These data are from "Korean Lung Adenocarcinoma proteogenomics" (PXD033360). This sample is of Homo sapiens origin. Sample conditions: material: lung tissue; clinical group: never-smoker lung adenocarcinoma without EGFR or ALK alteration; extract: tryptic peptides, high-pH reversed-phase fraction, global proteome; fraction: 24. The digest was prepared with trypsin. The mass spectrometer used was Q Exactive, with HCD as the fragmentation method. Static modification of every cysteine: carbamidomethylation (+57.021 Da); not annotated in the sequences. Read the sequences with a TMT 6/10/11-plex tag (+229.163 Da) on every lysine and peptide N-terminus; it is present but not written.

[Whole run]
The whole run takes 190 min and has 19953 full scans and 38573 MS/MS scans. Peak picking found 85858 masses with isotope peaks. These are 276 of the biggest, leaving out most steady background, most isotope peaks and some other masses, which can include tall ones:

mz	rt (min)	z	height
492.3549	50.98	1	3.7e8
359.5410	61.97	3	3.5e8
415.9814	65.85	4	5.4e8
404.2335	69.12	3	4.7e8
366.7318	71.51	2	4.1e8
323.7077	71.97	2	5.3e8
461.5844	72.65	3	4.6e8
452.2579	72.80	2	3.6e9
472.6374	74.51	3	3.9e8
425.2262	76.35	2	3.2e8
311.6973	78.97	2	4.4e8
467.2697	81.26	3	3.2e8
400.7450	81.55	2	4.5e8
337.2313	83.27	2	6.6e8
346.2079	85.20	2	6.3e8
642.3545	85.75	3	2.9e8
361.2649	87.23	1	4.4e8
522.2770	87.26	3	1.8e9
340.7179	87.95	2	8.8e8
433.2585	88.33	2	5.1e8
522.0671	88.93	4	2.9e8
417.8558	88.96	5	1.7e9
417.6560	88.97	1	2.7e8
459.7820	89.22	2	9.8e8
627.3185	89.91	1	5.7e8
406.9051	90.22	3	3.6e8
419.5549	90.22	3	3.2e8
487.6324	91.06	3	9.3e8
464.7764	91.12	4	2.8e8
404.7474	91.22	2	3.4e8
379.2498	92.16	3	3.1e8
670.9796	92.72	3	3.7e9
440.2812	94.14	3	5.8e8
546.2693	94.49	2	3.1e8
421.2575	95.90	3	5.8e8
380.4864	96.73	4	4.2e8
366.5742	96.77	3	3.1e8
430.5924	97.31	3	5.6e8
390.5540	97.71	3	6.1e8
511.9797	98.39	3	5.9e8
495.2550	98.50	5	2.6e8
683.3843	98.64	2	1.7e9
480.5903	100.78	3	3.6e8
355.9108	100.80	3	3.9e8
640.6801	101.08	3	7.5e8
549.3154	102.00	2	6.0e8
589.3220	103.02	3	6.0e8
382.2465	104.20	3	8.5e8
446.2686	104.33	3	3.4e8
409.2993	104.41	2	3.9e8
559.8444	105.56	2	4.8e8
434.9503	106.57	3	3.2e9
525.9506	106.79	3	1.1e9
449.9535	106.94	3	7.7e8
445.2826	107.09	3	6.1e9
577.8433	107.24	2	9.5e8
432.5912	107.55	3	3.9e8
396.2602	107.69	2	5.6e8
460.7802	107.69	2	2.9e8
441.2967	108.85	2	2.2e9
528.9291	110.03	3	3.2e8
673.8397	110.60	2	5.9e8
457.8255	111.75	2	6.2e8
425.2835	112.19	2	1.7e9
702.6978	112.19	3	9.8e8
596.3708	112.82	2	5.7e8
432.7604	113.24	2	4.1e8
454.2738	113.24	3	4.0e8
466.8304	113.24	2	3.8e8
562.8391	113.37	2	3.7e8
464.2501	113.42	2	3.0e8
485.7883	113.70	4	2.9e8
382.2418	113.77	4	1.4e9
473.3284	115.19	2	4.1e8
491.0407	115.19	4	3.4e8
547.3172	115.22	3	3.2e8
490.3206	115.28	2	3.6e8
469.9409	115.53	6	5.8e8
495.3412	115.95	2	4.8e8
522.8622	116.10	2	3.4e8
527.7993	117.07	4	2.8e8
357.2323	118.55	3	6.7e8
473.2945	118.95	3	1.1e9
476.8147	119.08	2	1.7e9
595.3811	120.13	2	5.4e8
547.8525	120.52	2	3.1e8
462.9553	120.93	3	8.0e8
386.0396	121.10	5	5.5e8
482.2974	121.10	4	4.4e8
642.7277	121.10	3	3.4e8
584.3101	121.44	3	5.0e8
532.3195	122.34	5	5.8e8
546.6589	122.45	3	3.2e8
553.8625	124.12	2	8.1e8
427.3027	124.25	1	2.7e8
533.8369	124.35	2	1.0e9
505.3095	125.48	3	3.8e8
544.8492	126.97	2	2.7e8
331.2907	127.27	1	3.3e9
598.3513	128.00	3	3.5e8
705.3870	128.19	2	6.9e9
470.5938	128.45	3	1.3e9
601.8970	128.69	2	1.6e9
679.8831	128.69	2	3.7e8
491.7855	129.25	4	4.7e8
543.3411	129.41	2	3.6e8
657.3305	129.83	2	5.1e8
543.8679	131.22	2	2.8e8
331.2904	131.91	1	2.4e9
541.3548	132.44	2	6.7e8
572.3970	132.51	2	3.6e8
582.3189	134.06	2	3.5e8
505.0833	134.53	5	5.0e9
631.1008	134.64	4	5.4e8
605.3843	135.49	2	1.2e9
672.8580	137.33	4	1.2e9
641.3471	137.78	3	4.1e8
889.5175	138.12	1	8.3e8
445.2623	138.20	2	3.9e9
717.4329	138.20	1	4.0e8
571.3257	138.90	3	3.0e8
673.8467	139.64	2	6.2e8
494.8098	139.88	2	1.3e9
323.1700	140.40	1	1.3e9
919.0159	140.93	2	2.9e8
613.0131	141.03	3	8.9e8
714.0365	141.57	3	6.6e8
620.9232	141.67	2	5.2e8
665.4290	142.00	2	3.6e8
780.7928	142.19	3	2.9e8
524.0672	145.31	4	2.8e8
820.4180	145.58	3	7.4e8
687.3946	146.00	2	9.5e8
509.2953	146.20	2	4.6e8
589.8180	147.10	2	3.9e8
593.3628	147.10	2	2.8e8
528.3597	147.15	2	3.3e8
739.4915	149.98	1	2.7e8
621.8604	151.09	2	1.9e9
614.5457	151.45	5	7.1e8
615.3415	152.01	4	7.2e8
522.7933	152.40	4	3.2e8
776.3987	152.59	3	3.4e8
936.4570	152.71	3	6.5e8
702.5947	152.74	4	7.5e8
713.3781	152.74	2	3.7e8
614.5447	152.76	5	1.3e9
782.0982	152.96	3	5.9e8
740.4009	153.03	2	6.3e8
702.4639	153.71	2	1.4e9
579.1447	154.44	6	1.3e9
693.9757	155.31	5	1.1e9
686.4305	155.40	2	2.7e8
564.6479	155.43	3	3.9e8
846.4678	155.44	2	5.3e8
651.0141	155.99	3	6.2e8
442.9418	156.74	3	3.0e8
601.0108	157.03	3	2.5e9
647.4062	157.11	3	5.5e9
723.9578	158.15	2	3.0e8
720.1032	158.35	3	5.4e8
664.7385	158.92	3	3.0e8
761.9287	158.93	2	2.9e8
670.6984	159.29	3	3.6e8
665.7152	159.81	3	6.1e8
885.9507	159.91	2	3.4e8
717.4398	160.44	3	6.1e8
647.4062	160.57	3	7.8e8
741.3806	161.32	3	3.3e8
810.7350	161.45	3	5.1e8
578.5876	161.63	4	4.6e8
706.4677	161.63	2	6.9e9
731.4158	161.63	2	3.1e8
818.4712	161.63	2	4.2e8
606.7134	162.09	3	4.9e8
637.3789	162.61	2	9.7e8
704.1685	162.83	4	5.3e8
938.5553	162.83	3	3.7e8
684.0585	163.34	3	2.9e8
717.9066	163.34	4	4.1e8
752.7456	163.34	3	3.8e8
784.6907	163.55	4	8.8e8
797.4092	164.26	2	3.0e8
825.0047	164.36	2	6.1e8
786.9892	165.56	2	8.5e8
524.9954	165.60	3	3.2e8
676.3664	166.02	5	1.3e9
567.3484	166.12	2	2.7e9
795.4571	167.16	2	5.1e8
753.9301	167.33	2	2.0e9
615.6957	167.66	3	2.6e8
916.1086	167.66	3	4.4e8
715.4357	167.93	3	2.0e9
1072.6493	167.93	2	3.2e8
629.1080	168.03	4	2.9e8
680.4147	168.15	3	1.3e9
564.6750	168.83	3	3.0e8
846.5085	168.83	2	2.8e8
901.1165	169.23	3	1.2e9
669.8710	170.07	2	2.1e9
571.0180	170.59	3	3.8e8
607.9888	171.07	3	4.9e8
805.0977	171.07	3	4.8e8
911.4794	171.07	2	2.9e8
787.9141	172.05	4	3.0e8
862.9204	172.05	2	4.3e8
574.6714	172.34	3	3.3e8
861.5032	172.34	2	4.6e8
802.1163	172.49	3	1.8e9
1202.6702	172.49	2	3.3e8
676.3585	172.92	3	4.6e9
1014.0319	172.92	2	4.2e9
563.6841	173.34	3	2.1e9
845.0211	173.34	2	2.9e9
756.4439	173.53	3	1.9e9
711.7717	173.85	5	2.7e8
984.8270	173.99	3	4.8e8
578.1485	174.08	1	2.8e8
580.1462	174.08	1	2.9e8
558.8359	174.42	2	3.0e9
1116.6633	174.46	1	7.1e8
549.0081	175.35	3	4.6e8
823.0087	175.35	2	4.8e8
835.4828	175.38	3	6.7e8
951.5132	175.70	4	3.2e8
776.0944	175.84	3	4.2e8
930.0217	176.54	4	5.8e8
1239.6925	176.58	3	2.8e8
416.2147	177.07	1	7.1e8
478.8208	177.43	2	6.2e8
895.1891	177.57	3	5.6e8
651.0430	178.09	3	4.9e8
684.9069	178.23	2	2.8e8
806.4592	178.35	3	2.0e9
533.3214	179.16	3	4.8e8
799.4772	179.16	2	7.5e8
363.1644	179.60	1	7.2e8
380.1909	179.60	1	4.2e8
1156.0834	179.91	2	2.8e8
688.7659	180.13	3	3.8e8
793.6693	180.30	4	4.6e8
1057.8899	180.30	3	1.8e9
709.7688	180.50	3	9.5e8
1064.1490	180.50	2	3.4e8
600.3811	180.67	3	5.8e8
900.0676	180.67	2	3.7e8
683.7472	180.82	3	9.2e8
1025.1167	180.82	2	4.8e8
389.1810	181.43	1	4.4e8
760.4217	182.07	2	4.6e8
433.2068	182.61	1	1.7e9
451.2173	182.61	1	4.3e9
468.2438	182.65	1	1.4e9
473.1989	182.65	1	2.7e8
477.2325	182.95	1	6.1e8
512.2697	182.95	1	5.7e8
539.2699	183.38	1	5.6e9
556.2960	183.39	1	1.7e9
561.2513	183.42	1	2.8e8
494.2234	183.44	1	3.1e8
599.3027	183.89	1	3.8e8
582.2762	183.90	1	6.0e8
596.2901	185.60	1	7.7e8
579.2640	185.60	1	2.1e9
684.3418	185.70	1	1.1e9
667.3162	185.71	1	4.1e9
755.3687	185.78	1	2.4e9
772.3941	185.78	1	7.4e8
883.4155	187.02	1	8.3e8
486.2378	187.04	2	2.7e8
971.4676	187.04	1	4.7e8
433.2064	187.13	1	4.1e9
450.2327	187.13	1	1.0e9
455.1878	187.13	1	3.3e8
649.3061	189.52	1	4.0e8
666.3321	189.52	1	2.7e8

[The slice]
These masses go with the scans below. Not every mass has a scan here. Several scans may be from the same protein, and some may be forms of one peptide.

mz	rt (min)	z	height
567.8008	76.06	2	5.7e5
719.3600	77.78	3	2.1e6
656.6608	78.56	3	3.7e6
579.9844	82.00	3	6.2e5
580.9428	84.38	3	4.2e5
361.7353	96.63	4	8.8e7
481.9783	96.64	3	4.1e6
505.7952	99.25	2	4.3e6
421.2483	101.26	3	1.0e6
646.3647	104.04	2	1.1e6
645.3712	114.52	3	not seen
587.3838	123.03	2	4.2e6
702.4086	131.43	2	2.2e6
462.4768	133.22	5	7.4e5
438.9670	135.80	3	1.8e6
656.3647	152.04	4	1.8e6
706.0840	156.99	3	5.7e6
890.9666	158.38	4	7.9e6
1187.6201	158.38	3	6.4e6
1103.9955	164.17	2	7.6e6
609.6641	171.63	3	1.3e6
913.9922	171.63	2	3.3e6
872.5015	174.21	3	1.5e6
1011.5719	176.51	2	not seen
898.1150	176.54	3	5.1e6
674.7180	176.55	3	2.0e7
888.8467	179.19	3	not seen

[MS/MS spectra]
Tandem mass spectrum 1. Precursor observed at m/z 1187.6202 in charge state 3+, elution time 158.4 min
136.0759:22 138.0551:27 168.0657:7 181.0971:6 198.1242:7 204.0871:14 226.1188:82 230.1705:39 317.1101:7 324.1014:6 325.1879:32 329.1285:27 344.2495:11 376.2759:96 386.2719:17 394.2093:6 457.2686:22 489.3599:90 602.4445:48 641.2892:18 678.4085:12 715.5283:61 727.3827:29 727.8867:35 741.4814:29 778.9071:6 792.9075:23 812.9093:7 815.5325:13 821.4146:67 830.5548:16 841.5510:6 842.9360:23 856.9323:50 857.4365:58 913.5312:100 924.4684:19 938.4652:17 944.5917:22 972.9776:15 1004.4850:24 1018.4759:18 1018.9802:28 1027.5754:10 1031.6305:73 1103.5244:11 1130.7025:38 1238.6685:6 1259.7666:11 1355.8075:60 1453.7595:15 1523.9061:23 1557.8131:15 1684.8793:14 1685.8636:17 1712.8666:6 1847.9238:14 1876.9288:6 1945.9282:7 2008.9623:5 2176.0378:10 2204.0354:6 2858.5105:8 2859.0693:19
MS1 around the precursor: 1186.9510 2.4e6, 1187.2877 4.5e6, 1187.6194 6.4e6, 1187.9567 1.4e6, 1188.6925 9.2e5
Peak annotations:
376.28,y1 +K
489.36,y2 +L
602.44,y3 +L
715.53,y4 +L
830.55,y5 +D
944.59,y6 +N
1031.63,y7 +S
1130.70,y8 +V
1355.81,y10 +PQ
678.41,y10++
1523.91,y12 +PA
386.27,b1 +R
741.48,b4 +LLE
913.53,b6 +GD
457.27,b6++
1027.58,b8 +GG
1238.67,b10 +PN
1453.76,b13 +TGG
727.38,b13++
792.91,b14++ +M
821.41,b15++ +G
1712.87,b16 +A
856.93,b16++
938.47,b17++ +Y
1018.48,b18++ +C
2204.04,b20 +PA
812.91,b15-NH3++
2176.04,a20
198.12,internal PQ-CO
226.12,internal PQ
317.11,internal SND
324.10,internal YC
325.19,internal PQV
329.13,internal CPA
394.21,internal PAPQ
641.29,internal PQVSND
136.08,immonium Y
230.17,tag ion
727.89,b13++ M+1
857.44,b16++ M+1
1018.98,b18++ M+1
Sequences that fit:
1. RLLEGDGGPNTGGMGAYCPAPQVSNDLLLK selected as M+2 (confidence 99%)

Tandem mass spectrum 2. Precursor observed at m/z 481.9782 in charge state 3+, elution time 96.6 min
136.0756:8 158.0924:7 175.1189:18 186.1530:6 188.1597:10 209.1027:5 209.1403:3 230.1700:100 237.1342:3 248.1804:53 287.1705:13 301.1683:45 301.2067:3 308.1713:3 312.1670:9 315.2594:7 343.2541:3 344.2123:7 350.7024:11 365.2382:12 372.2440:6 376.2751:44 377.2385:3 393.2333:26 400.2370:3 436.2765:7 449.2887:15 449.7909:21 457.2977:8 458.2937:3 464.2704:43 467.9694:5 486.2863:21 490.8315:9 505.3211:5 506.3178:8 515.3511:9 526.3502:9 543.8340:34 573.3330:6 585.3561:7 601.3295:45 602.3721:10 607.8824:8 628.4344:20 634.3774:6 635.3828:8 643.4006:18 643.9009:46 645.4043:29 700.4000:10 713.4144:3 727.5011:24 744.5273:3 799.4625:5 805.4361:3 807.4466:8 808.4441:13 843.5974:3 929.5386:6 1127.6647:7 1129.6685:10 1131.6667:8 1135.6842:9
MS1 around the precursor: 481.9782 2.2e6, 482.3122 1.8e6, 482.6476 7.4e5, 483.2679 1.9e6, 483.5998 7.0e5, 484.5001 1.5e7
Peak annotations:
376.28,y1 +K
744.53,y4 +VLR
843.60,y5 +V
490.83,y6++ +H
526.35,y7++ +A
393.23,b1 +Y
464.27,b2 +A
601.33,b3 +H
301.17,b3++
700.40,b4 +V
350.70,b4++
799.46,b5 +V
400.24,b5++
515.35,y2-NH3
628.43,y3-NH3
727.50,y4-NH3
365.24,a1
436.28,a2
573.33,a3
308.17,internal AHV
449.29,internal HVVL
136.08,immonium Y
230.17,tag ion
Sequences that fit:
1. YAHVVLRK (confidence 99%)

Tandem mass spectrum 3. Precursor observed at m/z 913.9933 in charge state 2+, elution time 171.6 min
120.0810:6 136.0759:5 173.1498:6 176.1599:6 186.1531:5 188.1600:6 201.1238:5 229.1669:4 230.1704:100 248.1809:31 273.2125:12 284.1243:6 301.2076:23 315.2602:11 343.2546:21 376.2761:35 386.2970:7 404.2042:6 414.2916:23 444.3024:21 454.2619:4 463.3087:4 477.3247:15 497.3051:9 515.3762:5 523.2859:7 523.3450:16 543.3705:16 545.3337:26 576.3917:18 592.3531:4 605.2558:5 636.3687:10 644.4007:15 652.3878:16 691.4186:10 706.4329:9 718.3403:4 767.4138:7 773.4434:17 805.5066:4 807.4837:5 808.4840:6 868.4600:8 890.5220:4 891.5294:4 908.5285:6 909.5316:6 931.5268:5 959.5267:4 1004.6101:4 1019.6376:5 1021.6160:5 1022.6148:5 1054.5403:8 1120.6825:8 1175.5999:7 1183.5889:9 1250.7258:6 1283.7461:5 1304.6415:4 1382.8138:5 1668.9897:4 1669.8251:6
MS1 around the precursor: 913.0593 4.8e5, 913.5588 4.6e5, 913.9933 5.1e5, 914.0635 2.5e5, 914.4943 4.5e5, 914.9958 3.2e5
Peak annotations:
376.28,y1 +K
523.35,y2 +F
652.39,y3 +E
767.41,y4 +D
868.46,y5 +T
1054.54,y6 +W
1183.59,y7 +E
301.21,b1 +A
414.29,b2 +L
545.33,b3 +M
644.40,b4 +V
773.44,b5 +E
959.53,b6 +W
1175.60,b8 +TD
1304.64,b9 +E
273.21,a1
386.30,a2
931.53,a6
120.08,immonium F
230.17,tag ion
Sequences that fit:
1. ALMVEWTDEFK (confidence 99%)

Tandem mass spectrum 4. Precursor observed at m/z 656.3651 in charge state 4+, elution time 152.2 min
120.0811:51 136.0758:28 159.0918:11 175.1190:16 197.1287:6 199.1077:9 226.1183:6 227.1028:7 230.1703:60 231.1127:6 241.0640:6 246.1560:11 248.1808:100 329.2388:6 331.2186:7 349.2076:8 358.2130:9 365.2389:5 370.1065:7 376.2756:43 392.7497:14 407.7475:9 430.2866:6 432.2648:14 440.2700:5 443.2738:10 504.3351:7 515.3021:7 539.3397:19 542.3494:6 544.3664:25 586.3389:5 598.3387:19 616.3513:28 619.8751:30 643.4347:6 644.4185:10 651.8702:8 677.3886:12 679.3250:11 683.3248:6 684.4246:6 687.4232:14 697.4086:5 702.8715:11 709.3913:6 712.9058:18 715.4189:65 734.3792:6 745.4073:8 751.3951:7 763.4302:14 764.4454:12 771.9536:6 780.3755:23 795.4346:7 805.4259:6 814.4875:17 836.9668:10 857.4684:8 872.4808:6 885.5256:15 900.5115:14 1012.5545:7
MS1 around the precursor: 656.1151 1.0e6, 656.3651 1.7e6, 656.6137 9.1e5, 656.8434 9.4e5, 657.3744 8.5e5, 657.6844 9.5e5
Peak annotations:
376.28,y1 +K
544.37,y3 +PA
651.87,y10++
709.39,y11++ +D
795.43,y13++ +TA
331.22,b1 +T
432.26,b2 +T
616.35,b4 +PS
715.42,b5 +V
814.49,b6 +V
885.53,b7 +A
430.29,y2-NH3
684.42,y5-CH4SO
619.88,y10-CH4SO++
677.39,y11-CH4SO++
763.43,y13-CH4SO++
598.34,b4-H2O
697.41,b5-H2O
687.42,a5
120.08,immonium F
230.17,tag ion
Sequences that fit:
1. TTPSVVAFTADGERLVGM(ox)PAK selected as M+1 (confidence 98%)

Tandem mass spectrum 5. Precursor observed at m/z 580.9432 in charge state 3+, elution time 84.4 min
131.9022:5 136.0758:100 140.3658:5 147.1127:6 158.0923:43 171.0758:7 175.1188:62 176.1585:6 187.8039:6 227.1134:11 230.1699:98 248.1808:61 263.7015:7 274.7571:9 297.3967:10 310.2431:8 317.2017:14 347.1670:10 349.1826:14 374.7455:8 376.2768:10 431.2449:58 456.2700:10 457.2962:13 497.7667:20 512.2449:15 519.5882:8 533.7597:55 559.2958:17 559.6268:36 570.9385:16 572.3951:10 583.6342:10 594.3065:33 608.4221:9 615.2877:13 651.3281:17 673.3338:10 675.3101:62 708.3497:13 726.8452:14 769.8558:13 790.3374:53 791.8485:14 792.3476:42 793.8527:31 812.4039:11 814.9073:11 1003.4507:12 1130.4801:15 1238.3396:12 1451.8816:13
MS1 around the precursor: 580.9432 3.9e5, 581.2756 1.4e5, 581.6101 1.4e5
Peak annotations:
175.12,y1 +R
349.18,y3 +SS
512.24,y4 +Y
675.31,y5 +Y
790.34,y6 +D
317.20,b1 +S
431.24,b3 +GG
594.31,b4 +Y
651.33,b5 +G
708.35,b6 +G
533.76,b9++ +SRD
615.29,b10++ +Y
158.09,y1-NH3
1130.48,y10-NH3
136.08,immonium Y
230.17,tag ion
Sequences that fit:
1. SGGYGGSRDYYSSR (confidence 99%)

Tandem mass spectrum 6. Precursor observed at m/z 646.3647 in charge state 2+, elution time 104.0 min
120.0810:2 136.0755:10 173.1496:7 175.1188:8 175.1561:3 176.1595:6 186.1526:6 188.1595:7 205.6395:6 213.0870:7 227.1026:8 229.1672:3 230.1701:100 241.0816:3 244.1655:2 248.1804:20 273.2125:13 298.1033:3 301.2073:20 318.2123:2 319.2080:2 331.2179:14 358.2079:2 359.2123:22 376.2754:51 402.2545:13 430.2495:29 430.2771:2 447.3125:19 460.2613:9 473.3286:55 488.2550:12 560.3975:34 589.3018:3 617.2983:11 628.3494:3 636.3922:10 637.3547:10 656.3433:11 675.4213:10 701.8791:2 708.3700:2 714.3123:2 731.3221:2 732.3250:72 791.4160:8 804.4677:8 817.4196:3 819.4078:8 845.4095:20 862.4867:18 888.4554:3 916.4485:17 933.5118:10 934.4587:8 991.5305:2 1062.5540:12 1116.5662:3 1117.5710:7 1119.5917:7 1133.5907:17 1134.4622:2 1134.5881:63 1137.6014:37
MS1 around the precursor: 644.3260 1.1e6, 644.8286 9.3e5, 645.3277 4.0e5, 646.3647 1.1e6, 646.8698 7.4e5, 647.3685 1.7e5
Peak annotations:
376.28,y1 +K
447.31,y2 +A
560.40,y3 +L
675.42,y4 +D
804.47,y5 +E
933.51,y6 +E
359.21,b1 +E
488.26,b2 +E
617.30,b3 +E
732.33,b4 +D
845.41,b5 +L
916.45,b6 +A
714.31,b4-H2O
331.22,a1
460.26,a2
589.30,a3
817.42,a5
888.46,a6
637.35,precursor-H2O++
230.17,tag ion
Sequences that fit:
1. EEEDLAK (confidence 90%)

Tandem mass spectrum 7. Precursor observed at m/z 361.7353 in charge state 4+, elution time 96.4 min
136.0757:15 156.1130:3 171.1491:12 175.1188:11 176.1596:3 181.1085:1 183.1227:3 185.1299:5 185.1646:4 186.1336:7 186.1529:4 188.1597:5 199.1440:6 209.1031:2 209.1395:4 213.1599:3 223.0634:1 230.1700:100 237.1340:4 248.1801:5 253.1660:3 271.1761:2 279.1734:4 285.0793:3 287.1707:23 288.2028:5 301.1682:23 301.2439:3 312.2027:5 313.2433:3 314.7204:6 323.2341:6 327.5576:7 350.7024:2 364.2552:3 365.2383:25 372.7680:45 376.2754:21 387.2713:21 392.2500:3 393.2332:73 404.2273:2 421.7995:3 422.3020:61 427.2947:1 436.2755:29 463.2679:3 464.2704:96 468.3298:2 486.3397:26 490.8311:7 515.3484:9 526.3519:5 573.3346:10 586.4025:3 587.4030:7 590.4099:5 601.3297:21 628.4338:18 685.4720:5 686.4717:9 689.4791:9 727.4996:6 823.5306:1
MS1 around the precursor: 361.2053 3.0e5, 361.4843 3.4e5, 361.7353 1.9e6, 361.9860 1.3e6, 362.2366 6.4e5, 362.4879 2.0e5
The same neutral mass as scan 2, at another charge and at about the same time. Shared peaks include that scan's b1, b2, b3, b3++, b4++, y1, y6++ and y7++.
Peak annotations:
376.28,y1 +K
323.23,y3++ +LR
372.77,y4++ +V
422.30,y5++ +V
490.83,y6++ +H
327.56,y6+++
526.35,y7++ +A
393.23,b1 +Y
464.27,b2 +A
601.33,b3 +H
301.17,b3++
350.70,b4++ +V
515.35,y2-NH3
628.43,y3-NH3
314.72,y3-NH3++
727.50,y4-NH3
364.26,y4-NH3++
365.24,a1
436.28,a2
573.33,a3
171.15,internal VV-CO
181.11,internal AH-CO
185.16,internal VL-CO
199.14,internal VV
209.10,internal AH
209.14,internal HV-CO
213.16,internal VL
237.13,internal HV
468.33,internal VVLR
136.08,immonium Y
230.17,tag ion
Sequences that fit:
1. YAHVVLRK (confidence 99%)

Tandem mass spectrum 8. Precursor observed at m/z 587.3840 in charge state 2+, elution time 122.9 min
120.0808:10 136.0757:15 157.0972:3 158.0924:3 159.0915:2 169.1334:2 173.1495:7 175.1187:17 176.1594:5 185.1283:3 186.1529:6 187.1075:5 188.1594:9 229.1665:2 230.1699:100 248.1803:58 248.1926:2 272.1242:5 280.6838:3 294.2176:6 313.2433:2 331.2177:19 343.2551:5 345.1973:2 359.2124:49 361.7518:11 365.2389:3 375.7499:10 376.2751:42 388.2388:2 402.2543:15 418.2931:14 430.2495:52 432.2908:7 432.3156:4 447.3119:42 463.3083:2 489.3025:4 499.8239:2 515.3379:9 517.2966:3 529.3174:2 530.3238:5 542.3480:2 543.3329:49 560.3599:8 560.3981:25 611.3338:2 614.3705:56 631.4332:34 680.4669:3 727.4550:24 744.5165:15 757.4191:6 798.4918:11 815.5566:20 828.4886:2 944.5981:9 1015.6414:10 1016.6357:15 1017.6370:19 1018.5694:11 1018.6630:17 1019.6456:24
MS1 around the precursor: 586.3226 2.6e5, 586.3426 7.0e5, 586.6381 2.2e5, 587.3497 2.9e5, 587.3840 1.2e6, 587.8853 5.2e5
Peak annotations:
376.28,y1 +K
447.31,y2 +A
560.40,y3 +I
631.43,y4 +A
744.52,y5 +I
815.56,y6 +A
359.21,b1 +E
430.25,b2 +A
543.33,b3 +I
614.37,b4 +A
727.46,b5 +I
798.49,b6 +A
331.22,a1
402.25,a2
515.34,a3
185.13,internal AI
230.17,tag ion
Sequences that fit:
1. EAIAIAK (confidence 99%)

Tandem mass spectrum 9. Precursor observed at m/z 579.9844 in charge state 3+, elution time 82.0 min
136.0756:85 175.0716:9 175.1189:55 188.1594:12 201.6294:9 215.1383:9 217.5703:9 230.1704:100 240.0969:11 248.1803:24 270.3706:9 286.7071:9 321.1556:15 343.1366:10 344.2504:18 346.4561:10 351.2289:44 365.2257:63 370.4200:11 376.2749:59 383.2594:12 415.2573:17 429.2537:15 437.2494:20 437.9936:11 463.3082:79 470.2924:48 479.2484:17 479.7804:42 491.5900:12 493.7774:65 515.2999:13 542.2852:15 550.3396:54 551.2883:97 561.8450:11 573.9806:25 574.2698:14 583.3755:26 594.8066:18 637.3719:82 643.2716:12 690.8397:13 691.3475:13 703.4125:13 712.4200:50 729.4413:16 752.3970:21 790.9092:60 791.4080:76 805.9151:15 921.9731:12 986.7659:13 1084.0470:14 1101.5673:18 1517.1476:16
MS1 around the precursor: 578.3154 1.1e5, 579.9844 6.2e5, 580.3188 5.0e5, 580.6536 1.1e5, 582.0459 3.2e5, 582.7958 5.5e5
Peak annotations:
376.27,y1 +K
463.31,y2 +S
550.34,y3 +S
637.37,y4 +S
752.40,y5 +D
729.44,b4
365.23,b4++
429.25,b5++ +Q
493.78,b6++ +E
1101.57,b7 +D
551.29,b7++
594.81,b8++ +S
470.29,b2-NH3
583.38,b3-NH3
712.42,b4-NH3
542.29,b7-H2O++
573.98,precursor-H2O+++
175.07,internal SS
215.14,internal TL
230.17,tag ion
Sequences that fit:
1. RTLEQEDSSSK (confidence 99%)

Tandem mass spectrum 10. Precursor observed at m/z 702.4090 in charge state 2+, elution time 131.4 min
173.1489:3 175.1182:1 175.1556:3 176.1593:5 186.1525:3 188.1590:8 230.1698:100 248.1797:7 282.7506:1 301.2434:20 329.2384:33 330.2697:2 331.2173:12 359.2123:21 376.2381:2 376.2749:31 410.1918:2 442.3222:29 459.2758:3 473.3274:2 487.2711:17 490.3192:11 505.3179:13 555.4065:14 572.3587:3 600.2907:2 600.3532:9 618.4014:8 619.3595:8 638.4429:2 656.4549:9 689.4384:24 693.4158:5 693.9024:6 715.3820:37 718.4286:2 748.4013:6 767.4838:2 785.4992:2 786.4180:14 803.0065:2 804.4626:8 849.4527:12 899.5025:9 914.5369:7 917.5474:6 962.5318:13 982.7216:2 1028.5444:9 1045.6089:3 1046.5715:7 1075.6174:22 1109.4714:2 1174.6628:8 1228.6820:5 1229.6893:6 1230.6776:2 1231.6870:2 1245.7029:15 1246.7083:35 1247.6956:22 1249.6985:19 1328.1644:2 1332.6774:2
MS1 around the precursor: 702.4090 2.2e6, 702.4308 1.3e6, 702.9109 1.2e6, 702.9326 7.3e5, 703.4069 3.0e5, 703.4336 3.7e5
Peak annotations:
376.27,y1 +K
505.32,y2 +E
618.40,y3 +L
689.44,y4 +A
804.46,y5 +D
917.55,y6 +L
459.28,y6++
1045.61,y7 +Q
359.21,b1 +E
487.27,b2 +Q
600.35,b3 +L
715.38,b4 +D
786.42,b5 +A
899.50,b6 +L
1028.54,b7 +E
331.22,a1
572.36,a3
693.90,precursor-NH3++
230.17,tag ion
Sequences that fit:
1. EQLDALEK (confidence 99%)
Apparently also in the isolation window: VLLTEENK, charge 2, m/z 702.43; its peaks: b2 442.32, y2 490.32, b3 555.41, y3 619.36, b4 656.45, y4 748.40, b5 785.50, y5 849.45, b6 914.54, y6 962.53, y7 1075.62

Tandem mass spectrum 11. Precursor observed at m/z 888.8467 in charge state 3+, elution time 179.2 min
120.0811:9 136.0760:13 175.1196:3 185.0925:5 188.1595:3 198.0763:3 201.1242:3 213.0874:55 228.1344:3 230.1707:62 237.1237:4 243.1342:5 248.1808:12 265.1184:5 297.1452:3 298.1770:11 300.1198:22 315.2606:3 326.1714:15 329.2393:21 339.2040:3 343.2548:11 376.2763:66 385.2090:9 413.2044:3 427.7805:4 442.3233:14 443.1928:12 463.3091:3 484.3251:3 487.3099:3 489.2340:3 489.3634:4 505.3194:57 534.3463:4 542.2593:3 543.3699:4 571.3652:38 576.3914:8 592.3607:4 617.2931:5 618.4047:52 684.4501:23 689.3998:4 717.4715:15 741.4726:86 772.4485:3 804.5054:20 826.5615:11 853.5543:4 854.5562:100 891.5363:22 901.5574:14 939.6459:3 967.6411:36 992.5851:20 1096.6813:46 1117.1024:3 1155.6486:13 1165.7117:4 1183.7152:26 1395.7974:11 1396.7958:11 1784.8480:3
Peak annotations:
376.28,y1 +K
505.32,y2 +E
618.40,y3 +L
717.47,y4 +V
804.51,y5 +S
891.54,y6 +S
992.59,y7 +T
1155.65,y8 +Y
329.24,b1 +V
442.32,b2 +I
571.37,b3 +E
684.45,b4 +L
741.47,b5 +G
854.56,b6 +L
967.64,b7 +L
1096.68,b8 +E
1183.72,b9 +S
1395.80,b11 +PD
487.31,y2-H2O
1165.71,b9-H2O
543.37,a3
826.56,a6
939.65,a7
185.09,internal SP
213.09,internal PD
237.12,internal YT-CO
243.13,internal IE
265.12,internal YT
300.12,internal SPD
326.17,internal PDI
413.20,internal SPDI
489.23,internal PDIY
136.08,immonium Y
230.17,tag ion
1396.80,b11 M+1
Sequences that fit:
1. VIELGLLESPDIYTSSVLEK selected as M+1 (confidence 99%)

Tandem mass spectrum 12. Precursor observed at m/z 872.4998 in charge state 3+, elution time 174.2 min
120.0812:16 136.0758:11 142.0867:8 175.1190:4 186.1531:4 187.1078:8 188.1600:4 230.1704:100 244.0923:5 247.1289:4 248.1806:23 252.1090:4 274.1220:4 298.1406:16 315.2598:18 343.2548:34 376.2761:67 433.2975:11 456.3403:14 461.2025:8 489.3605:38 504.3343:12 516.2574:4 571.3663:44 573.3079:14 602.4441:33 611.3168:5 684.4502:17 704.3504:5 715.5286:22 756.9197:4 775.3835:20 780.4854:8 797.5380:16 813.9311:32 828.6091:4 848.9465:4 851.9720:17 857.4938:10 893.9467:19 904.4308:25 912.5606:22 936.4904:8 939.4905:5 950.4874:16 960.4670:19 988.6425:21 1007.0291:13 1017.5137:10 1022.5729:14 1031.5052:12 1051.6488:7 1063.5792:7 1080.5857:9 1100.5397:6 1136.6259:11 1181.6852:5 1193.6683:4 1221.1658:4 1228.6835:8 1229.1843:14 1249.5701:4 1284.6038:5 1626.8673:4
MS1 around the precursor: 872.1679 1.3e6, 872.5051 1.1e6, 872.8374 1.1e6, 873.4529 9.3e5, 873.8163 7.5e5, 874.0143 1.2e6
Peak annotations:
376.28,y1 +K
489.36,y2 +L
602.44,y3 +L
715.53,y4 +L
828.61,y5 +L
988.64,y6 +C
851.97,y12++
1022.57,y15++ +LID
1136.63,y17++ +ID
343.25,b1 +I
456.34,b2 +I
571.37,b3 +D
684.45,b4 +L
797.54,b5 +I
912.56,b6 +D
1626.87,b12
813.93,b12++
893.95,b13++ +C
950.49,b14++ +L
1007.03,b15++ +L
1063.58,b16++ +L
315.26,a1
274.12,internal CL
230.17,tag ion
Sequences that fit:
1. IIDLIDREQGEDCLLLLK selected as M+1 (confidence 99%)

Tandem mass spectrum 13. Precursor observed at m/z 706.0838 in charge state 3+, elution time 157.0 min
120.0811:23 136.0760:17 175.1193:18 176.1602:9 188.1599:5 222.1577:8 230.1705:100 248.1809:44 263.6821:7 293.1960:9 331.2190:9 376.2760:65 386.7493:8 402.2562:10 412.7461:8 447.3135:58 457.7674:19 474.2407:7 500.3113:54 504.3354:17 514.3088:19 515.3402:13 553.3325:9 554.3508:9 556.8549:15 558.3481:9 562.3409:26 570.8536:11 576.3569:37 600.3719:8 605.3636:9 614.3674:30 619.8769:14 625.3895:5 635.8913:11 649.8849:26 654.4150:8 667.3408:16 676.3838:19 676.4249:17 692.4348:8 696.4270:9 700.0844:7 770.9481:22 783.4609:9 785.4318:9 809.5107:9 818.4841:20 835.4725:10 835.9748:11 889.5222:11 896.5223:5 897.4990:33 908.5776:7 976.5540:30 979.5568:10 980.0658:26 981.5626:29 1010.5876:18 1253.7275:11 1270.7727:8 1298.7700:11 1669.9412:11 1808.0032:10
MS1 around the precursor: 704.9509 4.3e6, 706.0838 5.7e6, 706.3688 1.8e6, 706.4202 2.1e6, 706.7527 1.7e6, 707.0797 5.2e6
Peak annotations:
376.28,y1 +K
447.31,y2 +A
576.36,y3 +E
818.48,y5 +LE
889.52,y6 +A
976.55,y7 +S
331.22,b1 +T
402.26,b2 +A
515.34,b3 +I
457.77,b6++ +REN
514.31,b7++ +L
570.85,b8++ +I
614.37,b9++ +S
1298.77,b10 +A
649.88,b10++
770.95,b12++ +LE
1669.94,b13 +E
835.47,b13++
558.35,y3-H2O
654.42,b4-NH3
783.46,b5-NH3
896.52,b6-H2O
897.50,b6-NH3
1010.59,b7-NH3
562.34,b8-NH3++
605.36,b9-H2O++
1270.77,a10
700.08,precursor-H2O+++
230.17,tag ion
835.97,b13++ M+1
Sequences that fit:
1. TAIRENLISALEEAK (confidence 99%)

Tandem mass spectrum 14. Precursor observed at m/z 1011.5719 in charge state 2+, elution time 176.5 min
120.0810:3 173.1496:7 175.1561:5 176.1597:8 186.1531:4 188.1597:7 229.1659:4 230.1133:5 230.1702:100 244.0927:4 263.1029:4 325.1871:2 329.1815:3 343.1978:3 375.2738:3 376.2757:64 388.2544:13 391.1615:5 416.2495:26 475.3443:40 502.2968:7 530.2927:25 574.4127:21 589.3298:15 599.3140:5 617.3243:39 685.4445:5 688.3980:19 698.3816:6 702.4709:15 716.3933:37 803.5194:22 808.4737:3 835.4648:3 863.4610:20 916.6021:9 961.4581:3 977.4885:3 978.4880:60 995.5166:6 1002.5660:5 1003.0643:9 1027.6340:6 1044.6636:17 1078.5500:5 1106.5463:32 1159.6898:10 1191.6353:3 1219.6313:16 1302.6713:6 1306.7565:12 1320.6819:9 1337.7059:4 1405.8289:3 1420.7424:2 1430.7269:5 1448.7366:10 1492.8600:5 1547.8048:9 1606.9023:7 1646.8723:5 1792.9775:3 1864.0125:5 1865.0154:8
Peak annotations:
376.28,y1 +K
475.34,y2 +V
574.41,y3 +V
702.47,y4 +Q
803.52,y5 +T
916.60,y6 +L
1044.66,y7 +Q
1159.69,y8 +D
1306.76,y9 +F
1405.83,y10 +V
1492.86,y11 +S
1606.90,y12 +N
416.25,b1 +W
530.29,b2 +N
617.32,b3 +S
716.39,b4 +V
863.46,b5 +F
978.49,b6 +D
1106.55,b7 +Q
1219.63,b8 +L
1320.68,b9 +T
1448.74,b10 +Q
1547.80,b11 +V
1646.87,b12 +V
685.44,y4-NH3
1027.63,y7-NH3
599.31,b3-H2O
698.38,b4-H2O
961.46,b6-NH3
1302.67,b9-H2O
1430.73,b10-H2O
388.25,a1
502.30,a2
589.33,a3
688.40,a4
835.46,a5
1078.55,a7
1191.64,a8
1420.74,a10
1002.57,precursor-H2O++
1003.06,precursor-NH3++
230.11,internal TQ
244.09,internal DQ
263.10,internal FD
325.19,internal QLT-H2O
329.18,internal TQV
343.20,internal QLT
391.16,internal FDQ
120.08,immonium F
230.17,tag ion
Sequences that fit:
1. WNSVFDQLTQVVK (confidence 99%)

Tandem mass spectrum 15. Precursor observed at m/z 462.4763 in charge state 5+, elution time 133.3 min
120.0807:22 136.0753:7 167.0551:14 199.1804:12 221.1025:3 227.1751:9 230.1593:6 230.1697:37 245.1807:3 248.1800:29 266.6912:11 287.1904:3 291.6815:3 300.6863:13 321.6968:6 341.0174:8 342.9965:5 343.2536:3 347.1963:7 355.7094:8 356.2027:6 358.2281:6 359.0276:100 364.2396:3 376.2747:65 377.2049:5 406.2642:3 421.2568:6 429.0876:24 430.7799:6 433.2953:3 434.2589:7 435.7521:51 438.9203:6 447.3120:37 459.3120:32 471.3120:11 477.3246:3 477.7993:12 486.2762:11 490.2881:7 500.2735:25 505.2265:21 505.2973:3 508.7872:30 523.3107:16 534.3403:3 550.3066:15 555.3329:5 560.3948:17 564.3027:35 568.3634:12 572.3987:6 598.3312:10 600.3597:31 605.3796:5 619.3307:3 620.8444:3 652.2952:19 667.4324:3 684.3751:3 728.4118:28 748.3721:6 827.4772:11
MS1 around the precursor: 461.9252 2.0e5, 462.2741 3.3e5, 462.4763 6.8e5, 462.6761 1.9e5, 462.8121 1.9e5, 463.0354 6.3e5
Peak annotations:
376.27,y1 +K
600.36,y3 +HS
300.69,y3++
421.26,y5++ +LQ
477.80,y6++ +L
534.34,y7++ +L
321.70,b3++ +RQQ
435.75,b5++ +LD
500.27,b6++ +E
564.30,b7++ +Q
620.84,b8++ +I
291.68,y3-H2O++
355.71,y4-H2O++
356.20,y4-NH3++
230.17,tag ion
Sequences that fit:
1. RQQLDEQILLLQHSK selected as M+1 (confidence 99%)

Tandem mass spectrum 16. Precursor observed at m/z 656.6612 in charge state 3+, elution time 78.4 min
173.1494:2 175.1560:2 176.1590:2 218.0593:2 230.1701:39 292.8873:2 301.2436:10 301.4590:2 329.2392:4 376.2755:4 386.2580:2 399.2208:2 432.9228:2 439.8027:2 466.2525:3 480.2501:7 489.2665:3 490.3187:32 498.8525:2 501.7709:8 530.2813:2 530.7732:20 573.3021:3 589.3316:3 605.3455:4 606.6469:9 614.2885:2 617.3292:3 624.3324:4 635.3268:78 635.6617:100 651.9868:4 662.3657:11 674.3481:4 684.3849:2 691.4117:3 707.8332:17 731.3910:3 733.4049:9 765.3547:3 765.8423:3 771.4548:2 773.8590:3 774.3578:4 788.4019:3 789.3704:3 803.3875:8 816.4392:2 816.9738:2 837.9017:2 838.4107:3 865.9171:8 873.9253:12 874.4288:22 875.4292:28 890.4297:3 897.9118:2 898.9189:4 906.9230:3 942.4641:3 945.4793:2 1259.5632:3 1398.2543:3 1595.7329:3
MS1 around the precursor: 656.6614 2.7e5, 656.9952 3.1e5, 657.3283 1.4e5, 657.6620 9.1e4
Peak annotations:
376.28,y1 +K
490.32,y2 +N
605.35,y3 +D
662.37,y4 +G
733.40,y5 +A
329.24,b1 +V
489.27,b2 +C
617.33,b3 +Q
674.35,b4 +G
803.39,b5 +E
480.25,b6++ +R
816.44,y6-CH4SO
945.48,y7-CH4SO
942.46,b6-NH3
301.24,a1
589.33,a3
635.33,precursor-CH4SO+++
230.17,tag ion
635.66,precursor-CH4SO+++ M+1
Sequences that fit:
1. VCQGEREM(ox)AGDNK (confidence 99%)

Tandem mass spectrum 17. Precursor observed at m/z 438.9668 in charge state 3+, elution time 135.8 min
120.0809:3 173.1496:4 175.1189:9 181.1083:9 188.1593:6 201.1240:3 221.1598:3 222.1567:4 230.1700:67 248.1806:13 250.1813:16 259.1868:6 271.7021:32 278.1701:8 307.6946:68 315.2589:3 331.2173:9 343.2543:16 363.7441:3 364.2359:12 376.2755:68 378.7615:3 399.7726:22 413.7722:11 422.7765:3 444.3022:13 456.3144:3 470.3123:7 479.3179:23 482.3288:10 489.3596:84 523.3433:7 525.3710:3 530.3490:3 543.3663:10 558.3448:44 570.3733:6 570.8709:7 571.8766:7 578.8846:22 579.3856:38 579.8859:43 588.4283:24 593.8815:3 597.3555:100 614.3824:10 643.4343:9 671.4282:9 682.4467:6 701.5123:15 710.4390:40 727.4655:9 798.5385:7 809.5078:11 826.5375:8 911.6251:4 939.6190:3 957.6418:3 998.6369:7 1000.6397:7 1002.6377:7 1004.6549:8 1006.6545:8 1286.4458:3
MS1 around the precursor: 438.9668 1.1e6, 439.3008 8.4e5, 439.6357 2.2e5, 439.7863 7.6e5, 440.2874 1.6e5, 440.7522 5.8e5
Peak annotations:
376.28,y1 +K
489.36,y2 +L
588.43,y3 +V
701.51,y4 +L
343.25,b1 +L
250.18,b2++ +R
614.38,b3 +D
307.69,b3++
727.47,b4 +L
364.24,b4++
826.54,b5 +V
413.77,b5++
939.62,b6 +L
470.31,b6++
482.33,b2-NH3
597.36,b3-NH3
710.44,b4-NH3
809.51,b5-NH3
315.26,a1
798.54,a5
911.63,a6
230.17,tag ion
Sequences that fit:
1. LRDLVLK (confidence 99%)

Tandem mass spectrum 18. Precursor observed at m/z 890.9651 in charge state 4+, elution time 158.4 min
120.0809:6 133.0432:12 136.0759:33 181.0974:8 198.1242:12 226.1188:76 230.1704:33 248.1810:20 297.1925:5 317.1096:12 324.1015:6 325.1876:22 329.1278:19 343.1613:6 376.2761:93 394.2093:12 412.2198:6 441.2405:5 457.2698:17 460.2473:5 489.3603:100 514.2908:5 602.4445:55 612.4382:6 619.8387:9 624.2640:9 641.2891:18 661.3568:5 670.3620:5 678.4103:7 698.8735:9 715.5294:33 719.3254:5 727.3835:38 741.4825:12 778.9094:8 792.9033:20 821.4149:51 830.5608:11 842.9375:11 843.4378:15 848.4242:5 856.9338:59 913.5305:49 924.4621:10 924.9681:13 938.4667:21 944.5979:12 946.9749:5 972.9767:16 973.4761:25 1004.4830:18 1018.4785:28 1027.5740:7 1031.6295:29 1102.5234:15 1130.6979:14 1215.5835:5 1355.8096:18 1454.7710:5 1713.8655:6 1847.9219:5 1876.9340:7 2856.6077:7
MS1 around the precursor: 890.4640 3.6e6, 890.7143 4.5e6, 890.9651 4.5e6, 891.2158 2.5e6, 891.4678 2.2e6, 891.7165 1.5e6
Peak annotations:
376.28,y1 +K
489.36,y2 +L
602.44,y3 +L
715.53,y4 +L
830.56,y5 +D
944.60,y6 +N
1031.63,y7 +S
1130.70,y8 +V
1355.81,y10 +PQ
678.41,y10++
612.44,b3 +RLL
741.48,b4 +E
913.53,b6 +GD
457.27,b6++
1027.57,b8 +GG
514.29,b8++
619.84,b10++ +PN
670.36,b11++ +T
698.87,b12++ +G
727.38,b13++ +G
792.90,b14++ +M
821.41,b15++ +G
856.93,b16++ +A
938.47,b17++ +Y
1018.48,b18++ +C
1102.52,b20++ +PA
661.36,b11-H2O++
848.42,b16-NH3++
198.12,internal PQ-CO
226.12,internal PQ
317.11,internal SND
324.10,internal YC
325.19,internal PQV
329.13,internal CPA
343.16,internal NDL
394.21,internal PAPQ
412.22,internal PQVS
641.29,internal PQVSND
133.04,immonium C(cam)
136.08,immonium Y
230.17,tag ion
Sequences that fit:
1. RLLEGDGGPNTGGMGAYCPAPQVSNDLLLK selected as M+2 (confidence 99%)

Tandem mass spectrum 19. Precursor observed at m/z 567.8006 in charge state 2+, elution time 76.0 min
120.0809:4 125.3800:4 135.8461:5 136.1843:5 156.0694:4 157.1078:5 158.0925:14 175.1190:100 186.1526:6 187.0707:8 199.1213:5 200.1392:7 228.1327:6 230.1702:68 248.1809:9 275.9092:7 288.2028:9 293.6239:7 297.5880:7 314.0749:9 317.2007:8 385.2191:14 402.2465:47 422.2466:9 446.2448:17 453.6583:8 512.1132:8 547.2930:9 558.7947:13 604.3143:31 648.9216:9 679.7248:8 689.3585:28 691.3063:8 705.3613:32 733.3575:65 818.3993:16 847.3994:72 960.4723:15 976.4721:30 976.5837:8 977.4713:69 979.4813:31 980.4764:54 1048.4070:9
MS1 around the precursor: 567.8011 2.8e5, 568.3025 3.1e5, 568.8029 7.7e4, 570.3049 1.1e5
Peak annotations:
175.12,y1 +R
288.20,y2 +I
402.25,y3 +N
689.36,y6 +TGE
818.40,y7 +E
317.20,b1 +S
446.24,b2 +E
547.29,b3 +T
604.31,b4 +G
733.36,b5 +E
847.40,b6 +N
157.11,y1-H2O
158.09,y1-NH3
385.22,y3-NH3
705.36,a5
558.79,precursor-H2O++
187.07,internal GE
200.14,internal NI-CO
228.13,internal NI
230.17,tag ion
Sequences that fit:
1. SETGENIR (confidence 99%)

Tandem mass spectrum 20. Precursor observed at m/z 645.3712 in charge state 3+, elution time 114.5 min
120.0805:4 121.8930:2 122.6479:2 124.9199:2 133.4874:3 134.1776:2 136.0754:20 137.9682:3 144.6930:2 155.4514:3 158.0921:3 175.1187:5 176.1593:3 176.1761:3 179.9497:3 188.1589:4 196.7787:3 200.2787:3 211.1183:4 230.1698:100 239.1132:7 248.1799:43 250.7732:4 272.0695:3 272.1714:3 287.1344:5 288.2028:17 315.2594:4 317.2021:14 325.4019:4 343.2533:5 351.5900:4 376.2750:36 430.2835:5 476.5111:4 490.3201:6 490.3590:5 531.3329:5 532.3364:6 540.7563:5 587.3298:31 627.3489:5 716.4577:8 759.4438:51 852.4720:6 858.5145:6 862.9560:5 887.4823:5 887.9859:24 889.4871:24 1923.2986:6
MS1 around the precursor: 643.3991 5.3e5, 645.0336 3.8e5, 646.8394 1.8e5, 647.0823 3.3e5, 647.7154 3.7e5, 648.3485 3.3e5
Peak annotations:
376.28,y1 +K
490.32,y2 +N
587.33,y8++
317.20,b1 +S
430.28,b2 +L
531.33,b3 +T
759.44,b5 +LD
858.51,b6 +V
230.17,tag ion
532.34,b3 M+1
Sequences that fit:
1. SLTLDVQGRENNK selected as M+2 (confidence 99%)

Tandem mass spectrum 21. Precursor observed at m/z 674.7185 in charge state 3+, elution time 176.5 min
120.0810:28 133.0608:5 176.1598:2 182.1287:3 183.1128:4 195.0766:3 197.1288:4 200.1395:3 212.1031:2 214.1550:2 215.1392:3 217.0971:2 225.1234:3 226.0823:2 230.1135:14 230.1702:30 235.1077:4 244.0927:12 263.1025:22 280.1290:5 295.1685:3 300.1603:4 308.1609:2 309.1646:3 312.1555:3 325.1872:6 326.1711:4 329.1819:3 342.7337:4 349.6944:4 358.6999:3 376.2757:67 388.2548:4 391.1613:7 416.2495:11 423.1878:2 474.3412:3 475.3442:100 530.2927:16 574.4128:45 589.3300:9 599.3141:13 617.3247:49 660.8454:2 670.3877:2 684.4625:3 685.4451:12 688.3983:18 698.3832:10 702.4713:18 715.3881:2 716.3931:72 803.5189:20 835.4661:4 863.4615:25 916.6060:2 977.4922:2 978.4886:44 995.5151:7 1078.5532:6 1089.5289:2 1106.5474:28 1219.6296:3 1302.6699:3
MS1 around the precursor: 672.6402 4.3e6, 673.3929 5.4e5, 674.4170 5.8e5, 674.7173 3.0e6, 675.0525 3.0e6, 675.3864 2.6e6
Same neutral mass as scan 14, in a different charge state and at about the same time. The peaks in common include scan 14's b7, b8, y1, y2, y3, y4, y5 and y6.
Peak annotations:
376.28,y1 +K
475.34,y2 +V
574.41,y3 +V
702.47,y4 +Q
803.52,y5 +T
916.61,y6 +L
416.25,b1 +W
530.29,b2 +N
617.32,b3 +S
716.39,b4 +V
863.46,b5 +F
978.49,b6 +D
1106.55,b7 +Q
1219.63,b8 +L
684.46,y4-H2O
685.45,y4-NH3
599.31,b3-H2O
698.38,b4-H2O
1089.53,b7-NH3
1302.67,b9-H2O
388.25,a1
589.33,a3
688.40,a4
835.47,a5
1078.55,a7
197.13,internal LT-H2O
212.10,internal TQ-H2O
215.14,internal LT
230.11,internal TQ
235.11,internal FD-CO
244.09,internal DQ
263.10,internal FD
329.18,internal TQV
391.16,internal FDQ
120.08,immonium F
230.17,tag ion
Sequences that fit:
1. WNSVFDQLTQVVK (confidence 99%)

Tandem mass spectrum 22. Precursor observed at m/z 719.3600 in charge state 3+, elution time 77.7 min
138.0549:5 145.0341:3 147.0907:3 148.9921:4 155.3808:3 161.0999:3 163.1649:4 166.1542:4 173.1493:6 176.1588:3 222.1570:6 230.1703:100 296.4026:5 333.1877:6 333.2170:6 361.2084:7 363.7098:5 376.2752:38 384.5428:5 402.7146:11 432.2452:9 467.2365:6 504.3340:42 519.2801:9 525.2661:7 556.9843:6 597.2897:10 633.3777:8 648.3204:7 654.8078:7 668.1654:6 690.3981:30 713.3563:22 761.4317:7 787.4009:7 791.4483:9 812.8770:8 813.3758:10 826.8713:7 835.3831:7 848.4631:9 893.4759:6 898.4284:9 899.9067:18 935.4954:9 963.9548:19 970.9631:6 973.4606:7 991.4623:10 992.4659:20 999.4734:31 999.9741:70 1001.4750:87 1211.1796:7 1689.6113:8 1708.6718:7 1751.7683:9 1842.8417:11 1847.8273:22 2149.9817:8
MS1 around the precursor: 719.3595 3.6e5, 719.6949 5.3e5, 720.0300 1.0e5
Peak annotations:
376.28,y1 +K
504.33,y2 +Q
633.38,y3 +E
690.40,y4 +G
791.45,y5 +T
848.46,y6 +G
935.50,y7 +S
898.43,y16++
361.21,b1 +M
432.25,b2 +A
519.28,b3 +S
648.32,b4 +E
402.71,b5++ +R
467.24,b6++ +E
654.81,b11++
826.87,b15++
787.40,b5-NH3
973.46,b7-NH3
333.22,a1
713.36,precursor-H2O+++
230.17,tag ion
Sequences that fit:
1. MASEREGSGSSGTGEQK (confidence 99%)

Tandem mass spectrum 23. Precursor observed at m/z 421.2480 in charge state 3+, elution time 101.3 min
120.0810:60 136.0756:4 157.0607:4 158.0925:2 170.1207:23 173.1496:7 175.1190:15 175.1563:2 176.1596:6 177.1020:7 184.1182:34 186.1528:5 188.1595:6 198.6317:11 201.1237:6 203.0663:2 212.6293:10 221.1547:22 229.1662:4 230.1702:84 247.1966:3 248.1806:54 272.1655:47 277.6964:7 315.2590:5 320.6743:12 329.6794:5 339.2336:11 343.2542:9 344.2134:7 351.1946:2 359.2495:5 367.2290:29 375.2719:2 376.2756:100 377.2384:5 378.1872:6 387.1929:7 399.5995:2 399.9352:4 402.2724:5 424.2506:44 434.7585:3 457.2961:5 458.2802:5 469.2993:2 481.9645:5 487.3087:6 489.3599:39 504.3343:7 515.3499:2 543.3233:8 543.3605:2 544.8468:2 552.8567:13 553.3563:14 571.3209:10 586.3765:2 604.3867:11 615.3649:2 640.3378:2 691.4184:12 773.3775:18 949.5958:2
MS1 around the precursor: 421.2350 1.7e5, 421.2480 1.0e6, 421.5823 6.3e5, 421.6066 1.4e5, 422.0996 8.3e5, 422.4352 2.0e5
Peak annotations:
376.28,y1 +K
489.36,y2 +I
604.39,y3 +D
691.42,y4 +S
367.23,b1 +H
184.12,b1++
424.25,b2 +G
212.63,b2++
571.32,b3 +F
329.68,b4++ +S
773.38,b5 +D
387.19,b5++
359.25,y1-NH3
586.38,y3-H2O
640.34,b4-H2O
320.67,b4-H2O++
378.19,b5-H2O++
339.23,a1
543.32,a3
203.07,internal SD
120.08,immonium F
230.17,tag ion
Sequences that fit:
1. HGFSDIK (confidence 99%)

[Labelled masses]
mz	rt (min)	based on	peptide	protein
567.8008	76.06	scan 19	SETGENIR	HSPA9
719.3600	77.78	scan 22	MASEREGSGSSGTGEQK	HSPA9
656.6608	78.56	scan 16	VCQGEREM(ox)AGDNK	HSPA9
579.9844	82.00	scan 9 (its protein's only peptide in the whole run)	RTLEQEDSSSK	SETX (rests on one peptide)
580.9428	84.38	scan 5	SGGYGGSRDYYSSR	CIRBP
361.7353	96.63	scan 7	YAHVVLRK	RPS18
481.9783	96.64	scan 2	YAHVVLRK	RPS18
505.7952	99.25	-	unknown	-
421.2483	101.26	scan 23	HGFSDIK	INTS9
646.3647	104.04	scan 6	EEEDLAK	STAM
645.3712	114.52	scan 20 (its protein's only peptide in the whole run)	SLTLDVQGRENNK selected as M+2	VCAM1 (rests on one peptide)
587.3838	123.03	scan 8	EAIAIAK	GEMIN5
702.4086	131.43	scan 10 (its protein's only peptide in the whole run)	EQLDALEK	ITSN2 (rests on one peptide)
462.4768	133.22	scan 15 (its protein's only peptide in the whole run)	RQQLDEQILLLQHSK selected as M+1	PALM2AKAP2 (rests on one peptide)
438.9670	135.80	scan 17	LRDLVLK	INTS9
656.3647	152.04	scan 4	TTPSVVAFTADGERLVGM(ox)PAK selected as M+1	HSPA9
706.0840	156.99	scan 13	TAIRENLISALEEAK	GART
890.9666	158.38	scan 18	RLLEGDGGPNTGGMGAYCPAPQVSNDLLLK selected as M+2	GART
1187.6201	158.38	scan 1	RLLEGDGGPNTGGMGAYCPAPQVSNDLLLK selected as M+2	GART
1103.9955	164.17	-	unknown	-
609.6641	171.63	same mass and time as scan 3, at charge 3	ALMVEWTDEFK	STAM
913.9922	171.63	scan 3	ALMVEWTDEFK	STAM
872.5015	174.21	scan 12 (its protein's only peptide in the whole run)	IIDLIDREQGEDCLLLLK selected as M+1	KNTC1 (rests on one peptide)
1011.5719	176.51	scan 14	WNSVFDQLTQVVK	MAP2K4
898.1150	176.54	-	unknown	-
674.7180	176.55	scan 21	WNSVFDQLTQVVK	MAP2K4
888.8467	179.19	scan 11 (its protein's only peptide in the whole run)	VIELGLLESPDIYTSSVLEK selected as M+1	SETX (rests on one peptide)

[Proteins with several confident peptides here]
- Scans 1, 13 and 18: 2 peptides of Trifunctional purine biosynthetic protein adenosine-3 (GART, P22102). These scans cover residues 220-249 and 390-404 of its 1010 residues.
- Scans 3 and 6: 2 peptides of Signal transducing adapter molecule 1 (STAM, Q92783). These scans cover residues 110-120 and 172-178 of its 540 residues.
- Scans 4, 16, 19 and 22: 4 peptides of Stress-70 protein, mitochondrial (HSPA9, P38646). These scans cover residues 86-106, 486-498, 627-634 and 655-671 of its 679 residues.
- Scans 9 and 11: 2 peptides of Probable helicase senataxin (SETX, Q7Z333). These scans cover residues 199-218 and 2662-2672 of its 2677 residues.
- Scans 17 and 23: 2 peptides of Integrator complex subunit 9 (INTS9, Q9NV88). These scans cover residues 601-607 and 647-653 of its 658 residues.